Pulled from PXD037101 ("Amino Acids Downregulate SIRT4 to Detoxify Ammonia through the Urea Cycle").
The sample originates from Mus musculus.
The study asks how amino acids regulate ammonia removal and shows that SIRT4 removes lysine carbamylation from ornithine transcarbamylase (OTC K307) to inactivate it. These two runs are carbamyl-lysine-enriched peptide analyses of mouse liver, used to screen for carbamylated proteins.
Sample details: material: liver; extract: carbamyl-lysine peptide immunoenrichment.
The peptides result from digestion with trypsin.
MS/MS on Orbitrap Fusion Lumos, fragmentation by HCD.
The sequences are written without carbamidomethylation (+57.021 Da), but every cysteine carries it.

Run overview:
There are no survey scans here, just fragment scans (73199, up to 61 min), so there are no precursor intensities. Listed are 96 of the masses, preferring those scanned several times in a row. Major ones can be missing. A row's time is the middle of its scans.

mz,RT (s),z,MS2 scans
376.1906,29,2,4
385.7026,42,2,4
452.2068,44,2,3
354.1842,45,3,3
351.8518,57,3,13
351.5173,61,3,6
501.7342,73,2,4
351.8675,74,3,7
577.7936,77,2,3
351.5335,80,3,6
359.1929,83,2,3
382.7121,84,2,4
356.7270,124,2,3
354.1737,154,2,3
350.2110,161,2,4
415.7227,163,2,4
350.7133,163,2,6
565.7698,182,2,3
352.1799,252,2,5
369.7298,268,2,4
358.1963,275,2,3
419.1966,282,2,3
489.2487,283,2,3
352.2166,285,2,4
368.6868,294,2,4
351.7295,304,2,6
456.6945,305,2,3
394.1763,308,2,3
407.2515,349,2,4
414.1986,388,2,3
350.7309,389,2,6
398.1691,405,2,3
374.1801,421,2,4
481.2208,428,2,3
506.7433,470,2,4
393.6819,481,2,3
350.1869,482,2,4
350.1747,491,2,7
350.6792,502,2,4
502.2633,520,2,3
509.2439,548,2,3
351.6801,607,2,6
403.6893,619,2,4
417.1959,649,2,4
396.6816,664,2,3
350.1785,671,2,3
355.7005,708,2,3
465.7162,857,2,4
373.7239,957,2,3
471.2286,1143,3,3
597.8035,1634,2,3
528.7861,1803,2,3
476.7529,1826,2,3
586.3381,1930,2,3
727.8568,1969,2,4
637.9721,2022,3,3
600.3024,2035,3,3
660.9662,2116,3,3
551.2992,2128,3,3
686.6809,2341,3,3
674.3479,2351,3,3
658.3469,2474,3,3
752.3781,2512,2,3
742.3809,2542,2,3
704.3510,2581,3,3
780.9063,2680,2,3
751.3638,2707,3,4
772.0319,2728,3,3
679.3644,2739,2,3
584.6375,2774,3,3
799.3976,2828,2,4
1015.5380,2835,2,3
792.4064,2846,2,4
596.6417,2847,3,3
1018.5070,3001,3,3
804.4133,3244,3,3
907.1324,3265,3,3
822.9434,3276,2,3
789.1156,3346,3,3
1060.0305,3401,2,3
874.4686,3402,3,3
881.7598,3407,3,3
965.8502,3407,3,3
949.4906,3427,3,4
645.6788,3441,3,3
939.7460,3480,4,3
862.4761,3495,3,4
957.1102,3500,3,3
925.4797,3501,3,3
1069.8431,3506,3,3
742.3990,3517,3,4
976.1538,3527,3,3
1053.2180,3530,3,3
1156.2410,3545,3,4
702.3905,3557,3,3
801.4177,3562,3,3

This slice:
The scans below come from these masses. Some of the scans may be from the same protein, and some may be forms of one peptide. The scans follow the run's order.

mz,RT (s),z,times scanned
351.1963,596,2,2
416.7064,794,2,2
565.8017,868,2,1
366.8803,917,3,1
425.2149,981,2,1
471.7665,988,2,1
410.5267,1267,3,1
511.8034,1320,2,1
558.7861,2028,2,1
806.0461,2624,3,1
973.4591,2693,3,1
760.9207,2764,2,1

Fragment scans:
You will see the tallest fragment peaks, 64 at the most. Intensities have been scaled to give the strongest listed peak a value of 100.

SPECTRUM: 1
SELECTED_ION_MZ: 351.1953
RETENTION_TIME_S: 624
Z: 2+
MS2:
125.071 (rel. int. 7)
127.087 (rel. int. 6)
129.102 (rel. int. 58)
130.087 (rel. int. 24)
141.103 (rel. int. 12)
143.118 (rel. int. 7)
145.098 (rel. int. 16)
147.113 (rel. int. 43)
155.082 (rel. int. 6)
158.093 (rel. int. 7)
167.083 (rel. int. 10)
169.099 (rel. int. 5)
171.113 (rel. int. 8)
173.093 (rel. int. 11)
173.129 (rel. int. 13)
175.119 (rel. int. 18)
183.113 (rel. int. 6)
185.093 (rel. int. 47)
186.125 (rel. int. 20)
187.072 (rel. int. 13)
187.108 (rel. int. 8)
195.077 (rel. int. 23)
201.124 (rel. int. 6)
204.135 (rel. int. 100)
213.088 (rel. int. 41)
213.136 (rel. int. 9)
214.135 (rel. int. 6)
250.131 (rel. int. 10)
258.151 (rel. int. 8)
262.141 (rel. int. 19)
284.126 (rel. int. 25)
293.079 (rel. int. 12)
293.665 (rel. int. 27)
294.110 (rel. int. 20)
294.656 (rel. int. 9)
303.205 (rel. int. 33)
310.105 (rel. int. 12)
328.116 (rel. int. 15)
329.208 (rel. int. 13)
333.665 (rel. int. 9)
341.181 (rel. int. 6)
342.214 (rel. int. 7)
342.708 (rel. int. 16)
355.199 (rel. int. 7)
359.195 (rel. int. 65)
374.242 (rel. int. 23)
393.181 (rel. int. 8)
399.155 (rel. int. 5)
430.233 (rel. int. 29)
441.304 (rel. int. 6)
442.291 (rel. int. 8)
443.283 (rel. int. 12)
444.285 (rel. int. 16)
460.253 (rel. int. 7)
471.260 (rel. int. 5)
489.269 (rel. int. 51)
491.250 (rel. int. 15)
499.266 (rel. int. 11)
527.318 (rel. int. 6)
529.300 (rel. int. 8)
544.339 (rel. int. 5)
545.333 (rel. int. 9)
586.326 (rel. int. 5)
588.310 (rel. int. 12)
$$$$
Match: ATVAPDK 98%
Fragment assignments: 147.113 y1+, 262.141 y2+, 359.195 y3+, 430.233 y4+, 529.300 y5+, 173.093 b2+, 129.102 y1-H2O+, 130.087 y1-NH3+, 341.181 y3-H2O+, 155.082 b2-H2O+, 145.098 a2+, 284.126 APD internal
Probably mixed in: DPDAVGK (2+), giving 204.135 y2+, 213.088 b2+, 303.205 y3+, 328.116 b3+, 374.242 y4+, 399.155 b4+, 489.269 y5+, 586.326 y6+

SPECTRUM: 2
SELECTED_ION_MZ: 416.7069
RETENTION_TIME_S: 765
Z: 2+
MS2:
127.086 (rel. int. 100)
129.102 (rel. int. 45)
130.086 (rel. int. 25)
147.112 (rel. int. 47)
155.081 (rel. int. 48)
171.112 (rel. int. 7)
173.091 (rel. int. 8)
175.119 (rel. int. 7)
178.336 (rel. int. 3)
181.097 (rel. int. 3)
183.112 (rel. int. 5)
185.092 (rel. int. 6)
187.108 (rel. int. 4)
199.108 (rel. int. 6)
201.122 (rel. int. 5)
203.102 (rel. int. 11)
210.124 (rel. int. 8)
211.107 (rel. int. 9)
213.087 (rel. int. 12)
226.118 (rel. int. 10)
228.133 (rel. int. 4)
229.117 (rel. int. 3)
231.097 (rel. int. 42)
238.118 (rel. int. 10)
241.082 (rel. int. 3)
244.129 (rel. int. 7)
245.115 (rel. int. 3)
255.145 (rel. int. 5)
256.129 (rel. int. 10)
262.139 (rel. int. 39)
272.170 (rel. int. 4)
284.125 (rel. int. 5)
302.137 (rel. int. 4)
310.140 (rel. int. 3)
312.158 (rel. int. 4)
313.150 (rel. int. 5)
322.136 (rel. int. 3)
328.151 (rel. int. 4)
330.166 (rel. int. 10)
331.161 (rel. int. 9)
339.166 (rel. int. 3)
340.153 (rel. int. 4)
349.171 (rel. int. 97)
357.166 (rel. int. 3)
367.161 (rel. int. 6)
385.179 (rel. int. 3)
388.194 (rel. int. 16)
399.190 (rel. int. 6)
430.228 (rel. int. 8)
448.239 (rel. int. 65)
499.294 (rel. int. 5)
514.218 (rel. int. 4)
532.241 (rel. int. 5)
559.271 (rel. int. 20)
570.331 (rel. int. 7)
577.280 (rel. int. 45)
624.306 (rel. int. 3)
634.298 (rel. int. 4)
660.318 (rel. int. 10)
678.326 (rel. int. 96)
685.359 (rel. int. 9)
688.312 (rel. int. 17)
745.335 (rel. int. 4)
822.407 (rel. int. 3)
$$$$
Match: GPTEVSDK 99%
Fragment assignments: 147.112 y1+, 262.139 y2+, 349.171 y3+, 448.239 y4+, 577.280 y5+, 678.326 y6+, 388.194 y7++, 155.081 b2+, 256.129 b3+, 129.102 y1-H2O+, 130.086 y1-NH3+, 244.129 y2-H2O+, 245.115 y2-NH3+, 331.161 y3-H2O+, 430.228 y4-H2O+, 559.271 y5-H2O+, 660.318 y6-H2O+, 238.118 b3-H2O+, 367.161 b4-H2O+, 127.086 a2+, 228.133 a3+, 171.112 PT-CO internal, 181.097 PT-H2O internal, 187.108 VS internal, 199.108 PT internal, 201.122 EV-CO internal, 203.102 TE-CO internal, 211.107 EV-H2O internal, 213.087 TE-H2O internal, 229.117 EV internal, 231.097 TE internal, 310.140 PTE-H2O internal, 328.151 PTE internal, 330.166 TEV internal

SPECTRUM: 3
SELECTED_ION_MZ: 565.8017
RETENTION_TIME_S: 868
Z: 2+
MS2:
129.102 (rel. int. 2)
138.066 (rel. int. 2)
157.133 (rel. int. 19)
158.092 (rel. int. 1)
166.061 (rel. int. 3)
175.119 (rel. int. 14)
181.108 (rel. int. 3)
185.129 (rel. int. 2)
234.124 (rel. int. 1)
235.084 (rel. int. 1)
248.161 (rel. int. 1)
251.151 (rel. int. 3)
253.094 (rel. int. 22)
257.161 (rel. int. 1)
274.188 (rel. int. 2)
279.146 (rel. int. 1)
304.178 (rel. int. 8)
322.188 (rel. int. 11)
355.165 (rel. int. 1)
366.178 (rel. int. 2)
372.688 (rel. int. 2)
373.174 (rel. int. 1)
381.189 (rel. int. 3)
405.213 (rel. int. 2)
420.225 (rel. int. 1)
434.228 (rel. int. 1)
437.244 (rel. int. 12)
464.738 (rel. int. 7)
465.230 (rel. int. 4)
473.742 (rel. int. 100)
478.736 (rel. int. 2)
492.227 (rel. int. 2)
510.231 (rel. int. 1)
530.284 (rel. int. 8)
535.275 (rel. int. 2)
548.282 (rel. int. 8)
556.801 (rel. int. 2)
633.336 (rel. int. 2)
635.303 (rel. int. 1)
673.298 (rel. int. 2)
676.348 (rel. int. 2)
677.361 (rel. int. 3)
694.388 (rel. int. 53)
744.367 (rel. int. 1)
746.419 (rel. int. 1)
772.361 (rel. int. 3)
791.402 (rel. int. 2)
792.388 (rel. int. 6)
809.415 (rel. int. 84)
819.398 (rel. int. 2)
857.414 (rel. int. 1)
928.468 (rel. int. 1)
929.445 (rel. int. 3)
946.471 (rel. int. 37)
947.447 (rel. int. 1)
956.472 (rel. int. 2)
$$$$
Match: AIHDKEYVR 99%
Fragment assignments: 175.119 y1+, 274.188 y2+, 437.244 y3+, 694.388 y5+, 809.415 y6+, 405.213 y6++, 946.471 y7+, 473.742 y7++, 530.284 y8++, 185.129 b2+, 322.188 b3+, 857.414 b7+, 956.472 b8+, 158.092 y1-NH3+, 257.161 y2-NH3+, 420.225 y3-NH3+, 677.361 y5-NH3+, 791.402 y6-H2O+, 792.388 y6-NH3+, 928.468 y7-H2O+, 929.445 y7-NH3+, 464.738 y7-H2O++, 465.230 y7-NH3++, 304.178 b3-H2O+, 548.282 b5-NH3+, 676.348 b6-H2O+, 157.133 a2+, 556.801 p-H2O++, 251.151 IH internal, 253.094 HD internal, 366.178 IHD internal, 373.174 DKE internal, 381.189 HDK internal, 510.231 HDKE internal

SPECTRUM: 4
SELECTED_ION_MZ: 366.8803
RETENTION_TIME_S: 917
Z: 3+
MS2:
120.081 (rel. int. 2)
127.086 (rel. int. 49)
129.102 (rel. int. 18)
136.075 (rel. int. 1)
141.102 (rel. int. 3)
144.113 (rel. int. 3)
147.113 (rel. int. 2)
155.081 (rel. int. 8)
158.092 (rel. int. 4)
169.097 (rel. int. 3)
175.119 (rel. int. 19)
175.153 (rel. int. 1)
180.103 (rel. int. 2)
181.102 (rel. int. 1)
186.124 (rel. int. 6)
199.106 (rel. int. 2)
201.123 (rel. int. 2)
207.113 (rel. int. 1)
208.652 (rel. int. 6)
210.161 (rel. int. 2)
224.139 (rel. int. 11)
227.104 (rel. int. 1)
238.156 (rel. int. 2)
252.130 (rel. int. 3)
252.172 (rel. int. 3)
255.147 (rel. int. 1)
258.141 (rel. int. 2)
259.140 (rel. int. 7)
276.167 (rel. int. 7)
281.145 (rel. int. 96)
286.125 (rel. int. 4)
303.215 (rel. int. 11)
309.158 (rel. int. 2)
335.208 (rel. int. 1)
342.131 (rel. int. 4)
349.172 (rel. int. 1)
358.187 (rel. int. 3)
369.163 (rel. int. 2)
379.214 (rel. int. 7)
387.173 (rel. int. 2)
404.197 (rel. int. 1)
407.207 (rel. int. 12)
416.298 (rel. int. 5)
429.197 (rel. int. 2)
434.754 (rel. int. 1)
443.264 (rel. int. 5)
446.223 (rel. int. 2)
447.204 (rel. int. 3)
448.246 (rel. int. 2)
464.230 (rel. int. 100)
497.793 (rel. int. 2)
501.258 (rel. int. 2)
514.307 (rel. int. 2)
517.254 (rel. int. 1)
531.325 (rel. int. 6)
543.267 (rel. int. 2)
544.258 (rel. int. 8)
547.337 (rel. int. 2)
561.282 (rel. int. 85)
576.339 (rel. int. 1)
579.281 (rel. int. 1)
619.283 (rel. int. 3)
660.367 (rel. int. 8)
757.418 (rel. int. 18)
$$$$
Match: NVKPEDIKR 99%
Fragment assignments: 175.119 y1+, 303.215 y2+, 416.298 y3+, 208.652 y3++, 531.325 y4+, 660.367 y5+, 757.418 y6+, 379.214 y6++, 443.264 y7++, 158.092 y1-NH3+, 186.124 a2+

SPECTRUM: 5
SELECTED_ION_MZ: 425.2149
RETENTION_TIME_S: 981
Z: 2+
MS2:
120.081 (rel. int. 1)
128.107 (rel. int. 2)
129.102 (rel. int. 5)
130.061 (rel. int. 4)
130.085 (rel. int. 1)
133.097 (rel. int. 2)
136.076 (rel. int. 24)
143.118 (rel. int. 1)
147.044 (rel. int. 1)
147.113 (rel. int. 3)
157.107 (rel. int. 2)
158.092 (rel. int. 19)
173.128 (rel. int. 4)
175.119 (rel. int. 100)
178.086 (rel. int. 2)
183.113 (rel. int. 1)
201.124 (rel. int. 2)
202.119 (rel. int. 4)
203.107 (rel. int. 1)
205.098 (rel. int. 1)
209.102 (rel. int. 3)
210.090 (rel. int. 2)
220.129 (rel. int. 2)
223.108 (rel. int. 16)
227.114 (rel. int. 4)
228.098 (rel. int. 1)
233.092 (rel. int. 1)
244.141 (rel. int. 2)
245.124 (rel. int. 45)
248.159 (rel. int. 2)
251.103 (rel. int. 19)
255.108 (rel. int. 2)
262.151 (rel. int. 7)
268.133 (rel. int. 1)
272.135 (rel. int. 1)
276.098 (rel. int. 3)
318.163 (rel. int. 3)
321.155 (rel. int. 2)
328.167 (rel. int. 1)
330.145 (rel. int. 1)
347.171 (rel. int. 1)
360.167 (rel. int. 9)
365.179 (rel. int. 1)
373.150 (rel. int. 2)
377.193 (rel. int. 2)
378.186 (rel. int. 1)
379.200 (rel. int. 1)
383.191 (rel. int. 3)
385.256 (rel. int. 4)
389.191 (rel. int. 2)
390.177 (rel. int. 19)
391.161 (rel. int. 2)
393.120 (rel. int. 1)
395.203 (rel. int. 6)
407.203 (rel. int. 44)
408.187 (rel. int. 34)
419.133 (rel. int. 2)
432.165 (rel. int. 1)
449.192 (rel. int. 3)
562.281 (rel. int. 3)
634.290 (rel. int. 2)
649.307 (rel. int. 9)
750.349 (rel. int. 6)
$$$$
Match: VTSLCNR 95%
Fragment assignments: 175.119 y1+, 449.192 y3+, 562.281 y4+, 649.307 y5+, 750.349 y6+, 201.124 b2+, 157.107 y1-H2O+, 158.092 y1-NH3+, 272.135 y2-NH3+, 432.165 y3-NH3+, 183.113 b2-H2O+, 173.128 a2+

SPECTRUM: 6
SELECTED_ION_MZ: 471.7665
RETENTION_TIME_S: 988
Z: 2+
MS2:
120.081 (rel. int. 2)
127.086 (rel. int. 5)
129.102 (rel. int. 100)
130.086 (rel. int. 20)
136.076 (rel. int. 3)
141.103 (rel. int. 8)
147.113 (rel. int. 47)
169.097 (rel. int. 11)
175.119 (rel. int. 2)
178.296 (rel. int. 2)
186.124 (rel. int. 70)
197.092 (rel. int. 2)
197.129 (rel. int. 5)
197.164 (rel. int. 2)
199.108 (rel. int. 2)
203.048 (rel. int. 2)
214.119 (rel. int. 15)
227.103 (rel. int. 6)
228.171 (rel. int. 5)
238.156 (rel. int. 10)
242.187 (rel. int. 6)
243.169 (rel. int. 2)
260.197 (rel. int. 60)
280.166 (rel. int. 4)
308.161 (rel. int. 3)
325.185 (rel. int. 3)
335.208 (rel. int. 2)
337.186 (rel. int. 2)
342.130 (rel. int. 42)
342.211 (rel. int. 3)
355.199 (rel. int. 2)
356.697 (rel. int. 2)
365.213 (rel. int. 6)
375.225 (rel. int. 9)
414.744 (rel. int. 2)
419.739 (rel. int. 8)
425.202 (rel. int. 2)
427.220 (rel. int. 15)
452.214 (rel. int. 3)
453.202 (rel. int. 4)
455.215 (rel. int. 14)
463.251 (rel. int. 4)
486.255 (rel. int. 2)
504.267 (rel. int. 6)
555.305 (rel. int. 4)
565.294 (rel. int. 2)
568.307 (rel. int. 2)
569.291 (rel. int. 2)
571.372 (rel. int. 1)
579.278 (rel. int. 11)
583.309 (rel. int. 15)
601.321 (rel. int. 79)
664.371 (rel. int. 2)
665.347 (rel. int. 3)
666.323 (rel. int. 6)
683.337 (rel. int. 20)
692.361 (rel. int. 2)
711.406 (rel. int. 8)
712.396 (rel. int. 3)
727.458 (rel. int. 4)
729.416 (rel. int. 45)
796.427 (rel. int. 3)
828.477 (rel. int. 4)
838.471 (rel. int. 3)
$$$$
Relative to scan 4, the neutral mass is about 156.10 Da lighter. Moved by the same mass: scan 4's y2+ to 147.113 (y1+ here), y3+ to 260.197 (y2+ here), y4+ to 375.225 (y3+ here), y5+ to 504.267 (y4+ here), y6+ to 601.321 (y5+ here).
Match: NVKPEDIK 99%
Fragment assignments: 147.113 y1+, 260.197 y2+, 375.225 y3+, 504.267 y4+, 601.321 y5+, 729.416 y6+, 365.213 y6++, 828.477 y7+, 414.744 y7++, 214.119 b2+, 342.211 b3+, 568.307 b5+, 683.337 b6+, 796.427 b7+, 129.102 y1-H2O+, 130.086 y1-NH3+, 242.187 y2-H2O+, 243.169 y2-NH3+, 486.255 y4-H2O+, 583.309 y5-H2O+, 711.406 y6-H2O+, 712.396 y6-NH3+, 356.697 y6-NH3++, 197.092 b2-NH3+, 325.185 b3-NH3+, 186.124 a2+, 463.251 p-NH3++, 199.108 PE-CO internal, 227.103 PE internal, 228.171 VK internal, 337.186 KPE-H2O internal, 342.130 PED internal, 355.199 KPE internal, 455.215 PEDI internal

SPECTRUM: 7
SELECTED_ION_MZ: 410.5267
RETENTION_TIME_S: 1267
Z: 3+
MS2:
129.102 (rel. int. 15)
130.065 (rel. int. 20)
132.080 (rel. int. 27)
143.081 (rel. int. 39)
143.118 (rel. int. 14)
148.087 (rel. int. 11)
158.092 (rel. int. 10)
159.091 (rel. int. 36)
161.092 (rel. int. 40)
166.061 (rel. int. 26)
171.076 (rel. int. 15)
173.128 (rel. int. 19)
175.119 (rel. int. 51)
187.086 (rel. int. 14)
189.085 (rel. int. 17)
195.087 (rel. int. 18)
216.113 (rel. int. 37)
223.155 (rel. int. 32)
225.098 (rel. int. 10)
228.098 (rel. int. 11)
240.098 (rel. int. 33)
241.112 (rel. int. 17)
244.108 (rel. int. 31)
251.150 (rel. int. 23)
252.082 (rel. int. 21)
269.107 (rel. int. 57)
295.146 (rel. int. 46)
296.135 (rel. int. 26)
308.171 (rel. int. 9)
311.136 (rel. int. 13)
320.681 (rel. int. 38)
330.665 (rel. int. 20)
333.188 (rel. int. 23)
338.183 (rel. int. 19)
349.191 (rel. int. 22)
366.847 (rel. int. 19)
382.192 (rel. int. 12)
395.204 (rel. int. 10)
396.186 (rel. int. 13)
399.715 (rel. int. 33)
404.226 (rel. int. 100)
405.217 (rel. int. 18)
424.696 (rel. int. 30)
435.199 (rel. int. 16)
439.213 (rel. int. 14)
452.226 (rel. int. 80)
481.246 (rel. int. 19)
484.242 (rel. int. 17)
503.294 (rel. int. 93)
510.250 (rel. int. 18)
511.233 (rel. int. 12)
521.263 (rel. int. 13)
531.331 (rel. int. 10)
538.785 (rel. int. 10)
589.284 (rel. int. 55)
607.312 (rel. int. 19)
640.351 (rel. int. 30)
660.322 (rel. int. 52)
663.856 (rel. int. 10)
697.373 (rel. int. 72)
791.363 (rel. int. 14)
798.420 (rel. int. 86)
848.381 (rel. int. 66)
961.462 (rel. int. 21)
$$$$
Match: MHLGMAHNYR 99%
Fragment assignments: 175.119 y1+, 338.183 y2+, 452.226 y3+, 589.284 y4+, 295.146 y4++, 660.322 y5+, 330.665 y5++, 791.363 y6+, 396.186 y6++, 848.381 y7+, 424.696 y7++, 961.462 y8+, 366.847 y9+++, 269.107 b2+, 382.192 b3+, 439.213 b4+, 158.092 y1-NH3+, 435.199 y3-NH3+, 241.112 a2+, 308.171 HLG internal

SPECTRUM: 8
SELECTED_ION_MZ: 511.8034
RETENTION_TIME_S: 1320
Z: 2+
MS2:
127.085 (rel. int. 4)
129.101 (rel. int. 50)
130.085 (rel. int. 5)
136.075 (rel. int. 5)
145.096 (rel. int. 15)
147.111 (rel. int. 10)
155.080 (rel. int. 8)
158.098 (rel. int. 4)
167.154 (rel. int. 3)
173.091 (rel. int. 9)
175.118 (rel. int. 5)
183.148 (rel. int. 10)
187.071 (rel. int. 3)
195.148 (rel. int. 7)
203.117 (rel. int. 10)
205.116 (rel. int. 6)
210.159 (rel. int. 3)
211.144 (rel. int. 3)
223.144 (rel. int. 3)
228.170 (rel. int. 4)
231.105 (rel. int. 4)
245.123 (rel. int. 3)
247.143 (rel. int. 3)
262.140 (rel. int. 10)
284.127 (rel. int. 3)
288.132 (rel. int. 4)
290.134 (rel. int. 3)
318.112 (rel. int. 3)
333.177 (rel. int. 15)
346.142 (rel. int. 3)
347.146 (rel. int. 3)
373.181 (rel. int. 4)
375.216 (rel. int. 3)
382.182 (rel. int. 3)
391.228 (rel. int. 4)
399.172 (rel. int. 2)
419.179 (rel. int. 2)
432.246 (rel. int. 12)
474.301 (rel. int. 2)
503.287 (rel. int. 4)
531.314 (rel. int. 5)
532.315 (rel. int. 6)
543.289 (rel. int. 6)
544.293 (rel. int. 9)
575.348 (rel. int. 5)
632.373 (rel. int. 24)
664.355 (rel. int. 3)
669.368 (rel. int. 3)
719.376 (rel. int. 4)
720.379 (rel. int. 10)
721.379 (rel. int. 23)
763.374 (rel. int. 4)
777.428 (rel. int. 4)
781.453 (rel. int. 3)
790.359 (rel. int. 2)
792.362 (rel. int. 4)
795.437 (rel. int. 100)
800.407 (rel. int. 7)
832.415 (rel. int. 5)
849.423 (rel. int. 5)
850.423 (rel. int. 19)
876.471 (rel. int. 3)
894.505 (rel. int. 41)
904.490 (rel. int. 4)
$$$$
Match: KVYGTVLSR 99%
Fragment assignments: 175.118 y1+, 474.301 y4+, 575.348 y5+, 632.373 y6+, 795.437 y7+, 894.505 y8+, 228.170 b2+, 391.228 b3+, 245.123 y2-NH3+, 777.428 y7-H2O+, 210.159 b2-H2O+, 211.144 b2-NH3+, 503.287 p-NH3++, 136.075 Imm-Y
Probably mixed in: ATEGMVVADK (2+), giving 147.111 y1+, 173.091 b2+, 262.140 y2+, 333.177 y3+, 432.246 y4+, 531.314 y5+, 719.376 y7+

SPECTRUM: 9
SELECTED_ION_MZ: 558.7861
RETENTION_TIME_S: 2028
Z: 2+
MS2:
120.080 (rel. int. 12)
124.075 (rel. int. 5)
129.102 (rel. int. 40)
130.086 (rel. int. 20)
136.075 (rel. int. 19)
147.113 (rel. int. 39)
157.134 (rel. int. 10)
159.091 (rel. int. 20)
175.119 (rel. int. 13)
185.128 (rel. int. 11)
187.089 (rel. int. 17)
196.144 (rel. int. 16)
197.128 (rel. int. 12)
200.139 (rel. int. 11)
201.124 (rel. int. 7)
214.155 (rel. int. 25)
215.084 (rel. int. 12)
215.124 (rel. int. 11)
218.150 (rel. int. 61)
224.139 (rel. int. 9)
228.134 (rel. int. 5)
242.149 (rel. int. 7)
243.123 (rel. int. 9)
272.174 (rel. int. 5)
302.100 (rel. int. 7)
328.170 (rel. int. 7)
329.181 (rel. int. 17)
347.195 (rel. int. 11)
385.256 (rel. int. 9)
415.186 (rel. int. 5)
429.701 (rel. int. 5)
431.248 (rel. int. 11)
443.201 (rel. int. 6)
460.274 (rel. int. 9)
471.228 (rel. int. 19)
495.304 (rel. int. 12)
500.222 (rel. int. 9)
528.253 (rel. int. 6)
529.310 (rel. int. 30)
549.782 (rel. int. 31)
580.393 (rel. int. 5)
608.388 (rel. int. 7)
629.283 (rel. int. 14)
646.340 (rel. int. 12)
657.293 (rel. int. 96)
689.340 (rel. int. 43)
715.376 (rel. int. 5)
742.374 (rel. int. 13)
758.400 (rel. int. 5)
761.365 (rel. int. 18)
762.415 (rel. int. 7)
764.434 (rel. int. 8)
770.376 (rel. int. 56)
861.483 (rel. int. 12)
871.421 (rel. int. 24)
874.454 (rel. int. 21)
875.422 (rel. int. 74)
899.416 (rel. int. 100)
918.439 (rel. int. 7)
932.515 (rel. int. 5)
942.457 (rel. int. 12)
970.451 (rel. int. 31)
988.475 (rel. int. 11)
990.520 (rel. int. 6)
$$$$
Match: no reliable match

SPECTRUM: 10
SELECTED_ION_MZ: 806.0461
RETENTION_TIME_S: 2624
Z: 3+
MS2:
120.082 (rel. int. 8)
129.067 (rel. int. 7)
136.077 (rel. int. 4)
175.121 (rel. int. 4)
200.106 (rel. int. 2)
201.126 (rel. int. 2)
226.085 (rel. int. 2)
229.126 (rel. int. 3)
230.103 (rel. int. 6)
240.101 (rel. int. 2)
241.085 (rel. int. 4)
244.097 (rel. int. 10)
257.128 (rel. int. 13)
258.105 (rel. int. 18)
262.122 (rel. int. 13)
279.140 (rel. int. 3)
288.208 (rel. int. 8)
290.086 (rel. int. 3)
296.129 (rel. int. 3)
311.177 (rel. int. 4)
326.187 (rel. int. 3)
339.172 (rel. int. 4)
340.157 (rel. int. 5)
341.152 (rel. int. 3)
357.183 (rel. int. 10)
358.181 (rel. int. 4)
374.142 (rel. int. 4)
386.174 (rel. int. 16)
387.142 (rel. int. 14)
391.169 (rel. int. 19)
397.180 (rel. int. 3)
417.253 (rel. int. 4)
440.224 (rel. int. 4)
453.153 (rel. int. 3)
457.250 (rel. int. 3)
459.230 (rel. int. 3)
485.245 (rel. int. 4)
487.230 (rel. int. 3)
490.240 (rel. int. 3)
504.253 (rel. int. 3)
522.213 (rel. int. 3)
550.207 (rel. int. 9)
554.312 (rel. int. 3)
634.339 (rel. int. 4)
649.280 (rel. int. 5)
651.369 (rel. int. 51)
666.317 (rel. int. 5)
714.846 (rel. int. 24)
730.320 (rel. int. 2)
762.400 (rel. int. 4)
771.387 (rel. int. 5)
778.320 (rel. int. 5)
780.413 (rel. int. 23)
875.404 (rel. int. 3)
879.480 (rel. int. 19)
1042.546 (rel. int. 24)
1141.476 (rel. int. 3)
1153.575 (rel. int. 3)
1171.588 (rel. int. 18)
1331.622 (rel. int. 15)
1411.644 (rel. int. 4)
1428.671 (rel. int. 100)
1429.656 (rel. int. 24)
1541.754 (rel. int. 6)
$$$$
Match: GAQEVFNELPCEYVEPHELR 99%
Fragment assignments: 175.121 y1+, 288.208 y2+, 417.253 y3+, 554.312 y4+, 651.369 y5+, 326.187 y5++, 780.413 y6+, 879.480 y7+, 1042.546 y8+, 1171.588 y9+, 1331.622 y10+, 666.317 y10++, 1428.671 y11+, 714.846 y11++, 1541.754 y12+, 771.387 y12++, 129.067 b2+, 257.128 b3+, 386.174 b4+, 485.245 b5+, 875.404 b8+, 634.339 y5-NH3+, 762.400 y6-H2O+, 1153.575 y9-H2O+, 1411.644 y11-NH3+, 240.101 b3-NH3+, 358.181 a4+, 457.250 a5+, 200.106 AQ internal, 226.085 NE-H2O internal, 244.097 NE internal, 262.122 FN internal, 290.086 CE internal, 339.172 QEV-H2O internal, 357.183 QEV internal, 387.142 PCE internal, 391.169 FNE internal, 453.153 CEY internal, 490.240 EVFN internal, 504.253 QEVF internal, 550.207 PCEY internal, 778.320 PCEYVE internal, 120.082 Imm-F, 136.077 Imm-Y

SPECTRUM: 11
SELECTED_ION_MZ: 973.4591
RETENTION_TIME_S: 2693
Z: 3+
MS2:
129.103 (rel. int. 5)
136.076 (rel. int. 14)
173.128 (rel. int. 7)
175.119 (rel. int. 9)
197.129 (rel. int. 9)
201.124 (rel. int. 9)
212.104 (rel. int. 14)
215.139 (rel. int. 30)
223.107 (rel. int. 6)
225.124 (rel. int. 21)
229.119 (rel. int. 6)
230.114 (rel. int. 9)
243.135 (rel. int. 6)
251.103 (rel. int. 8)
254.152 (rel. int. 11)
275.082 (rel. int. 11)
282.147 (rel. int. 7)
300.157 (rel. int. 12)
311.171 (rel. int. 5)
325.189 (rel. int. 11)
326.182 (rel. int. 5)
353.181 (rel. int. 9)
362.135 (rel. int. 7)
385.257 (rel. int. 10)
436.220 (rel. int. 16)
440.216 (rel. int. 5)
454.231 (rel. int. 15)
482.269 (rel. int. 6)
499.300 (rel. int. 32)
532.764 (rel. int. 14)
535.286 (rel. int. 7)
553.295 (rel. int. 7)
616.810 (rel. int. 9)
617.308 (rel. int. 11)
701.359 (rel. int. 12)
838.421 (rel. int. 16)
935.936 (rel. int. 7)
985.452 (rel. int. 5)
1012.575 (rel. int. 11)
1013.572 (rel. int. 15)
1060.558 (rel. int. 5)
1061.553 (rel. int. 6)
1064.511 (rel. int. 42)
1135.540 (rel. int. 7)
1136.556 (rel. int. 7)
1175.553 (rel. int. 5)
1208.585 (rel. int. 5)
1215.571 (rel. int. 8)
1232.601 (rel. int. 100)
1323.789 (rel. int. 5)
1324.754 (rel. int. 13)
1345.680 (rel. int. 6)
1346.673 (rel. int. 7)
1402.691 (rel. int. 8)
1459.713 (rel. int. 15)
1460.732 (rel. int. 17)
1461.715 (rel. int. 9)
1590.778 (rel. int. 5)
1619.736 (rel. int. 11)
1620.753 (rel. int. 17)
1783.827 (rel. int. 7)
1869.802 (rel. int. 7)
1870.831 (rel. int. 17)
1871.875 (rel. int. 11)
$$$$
Match: ELGATVESYVSYCGGLPAPEHSDNPLR 99%
Fragment assignments: 175.119 y1+, 385.257 y3+, 499.300 y4+, 701.359 y6+, 838.421 y7+, 1064.511 y9+, 532.764 y9++, 1135.540 y10+, 1232.601 y11+, 616.810 y11++, 1345.680 y12+, 1402.691 y13+, 1459.713 y14+, 1619.736 y15+, 243.135 b2+, 300.157 b3+, 1136.556 b11+, 1783.827 b17+, 482.269 y4-NH3+, 1215.571 y11-NH3+, 225.124 b2-H2O+, 282.147 b3-H2O+, 353.181 b4-H2O+, 454.231 b5-H2O+, 553.295 b6-H2O+, 215.139 a2+, 173.128 TV-CO internal, 201.124 TV internal, 212.104 NP internal, 223.107 SY-CO internal, 229.119 VE internal, 230.114 GAT internal, 251.103 SY internal, 275.082 CGG internal, 325.189 NPL internal, 440.216 DNPL internal, 136.076 Imm-Y, 617.308 y11++ M+1, 1346.673 y12+ M+1, 1620.753 y15+ M+1

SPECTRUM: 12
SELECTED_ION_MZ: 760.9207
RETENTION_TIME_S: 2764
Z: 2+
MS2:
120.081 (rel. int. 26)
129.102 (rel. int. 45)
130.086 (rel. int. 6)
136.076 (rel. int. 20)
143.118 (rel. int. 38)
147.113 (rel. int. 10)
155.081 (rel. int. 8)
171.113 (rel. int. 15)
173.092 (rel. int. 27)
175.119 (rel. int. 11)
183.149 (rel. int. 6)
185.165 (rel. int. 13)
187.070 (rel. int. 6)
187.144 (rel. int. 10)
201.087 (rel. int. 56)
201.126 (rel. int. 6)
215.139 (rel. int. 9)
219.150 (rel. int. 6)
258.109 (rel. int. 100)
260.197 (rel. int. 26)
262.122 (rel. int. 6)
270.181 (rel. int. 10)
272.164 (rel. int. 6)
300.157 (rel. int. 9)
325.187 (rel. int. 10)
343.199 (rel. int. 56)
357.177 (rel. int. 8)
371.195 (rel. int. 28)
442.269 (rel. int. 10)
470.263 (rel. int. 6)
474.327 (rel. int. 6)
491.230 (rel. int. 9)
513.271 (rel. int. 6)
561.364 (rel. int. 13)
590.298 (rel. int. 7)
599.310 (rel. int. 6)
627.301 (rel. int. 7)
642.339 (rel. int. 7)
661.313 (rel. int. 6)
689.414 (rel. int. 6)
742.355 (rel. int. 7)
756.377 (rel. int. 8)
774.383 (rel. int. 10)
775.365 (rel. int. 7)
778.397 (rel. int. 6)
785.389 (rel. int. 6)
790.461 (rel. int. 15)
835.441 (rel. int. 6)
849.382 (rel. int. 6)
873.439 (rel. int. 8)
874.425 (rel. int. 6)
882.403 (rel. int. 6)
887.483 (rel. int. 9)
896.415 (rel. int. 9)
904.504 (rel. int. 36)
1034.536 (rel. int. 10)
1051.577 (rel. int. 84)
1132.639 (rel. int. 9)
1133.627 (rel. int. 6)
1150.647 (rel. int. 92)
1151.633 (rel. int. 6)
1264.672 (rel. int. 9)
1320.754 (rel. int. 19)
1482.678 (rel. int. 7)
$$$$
Match: AEGIVFNTQSTIKL 99%
Fragment assignments: 260.197 y2+, 474.327 y4+, 561.364 y5+, 689.414 y6+, 790.461 y7+, 904.504 y8+, 1051.577 y9+, 1150.647 y10+, 1320.754 y12+, 201.087 b2+, 258.109 b3+, 371.195 b4+, 470.263 b5+, 887.483 y8-NH3+, 1034.536 y9-NH3+, 1132.639 y10-H2O+, 1133.627 y10-NH3+, 599.310 b6-H2O+, 173.092 a2+, 343.199 a4+, 442.269 a5+, 143.118 GI-CO internal, 171.113 GI internal, 187.070 EG internal, 187.144 TI-CO internal, 215.139 TI internal, 270.181 GIV internal, 300.157 EGI internal, 120.081 Imm-F

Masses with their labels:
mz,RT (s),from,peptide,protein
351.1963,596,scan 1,ATVAPDK,Eprs1
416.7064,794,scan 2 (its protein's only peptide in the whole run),GPTEVSDK,UPF0729 protein C18orf32 homolog (Q91WE4) (rests on one peptide)
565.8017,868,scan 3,AIHDKEYVR,Aass
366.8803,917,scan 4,NVKPEDIKR,Pmpca
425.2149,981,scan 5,VTSLCNR,Nup98
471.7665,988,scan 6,NVKPEDIK,Pmpca
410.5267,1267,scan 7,MHLGMAHNYR,Aass
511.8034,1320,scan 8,KVYGTVLSR,Aass
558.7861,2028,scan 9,not assigned,-
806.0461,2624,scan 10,GAQEVFNELPCEYVEPHELR,Aass
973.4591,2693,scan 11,ELGATVESYVSYCGGLPAPEHSDNPLR,Aass
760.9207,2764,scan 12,AEGIVFNTQSTIKL,Aass

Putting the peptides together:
- Scans 3, 7, 8, 10, 11 and 12: 6 peptides of Alpha-aminoadipic semialdehyde synthase, mitochondrial (Aass, Q99K67). These scans cover residues 66-74, 180-189, 230-249, 259-267, 621-647 and 913-926 of its 926 residues.
- Scans 4 and 6: 2 peptides of Mitochondrial-processing peptidase subunit alpha (Pmpca, Q9DC61). These scans cover residues 470-478 of its 524 residues.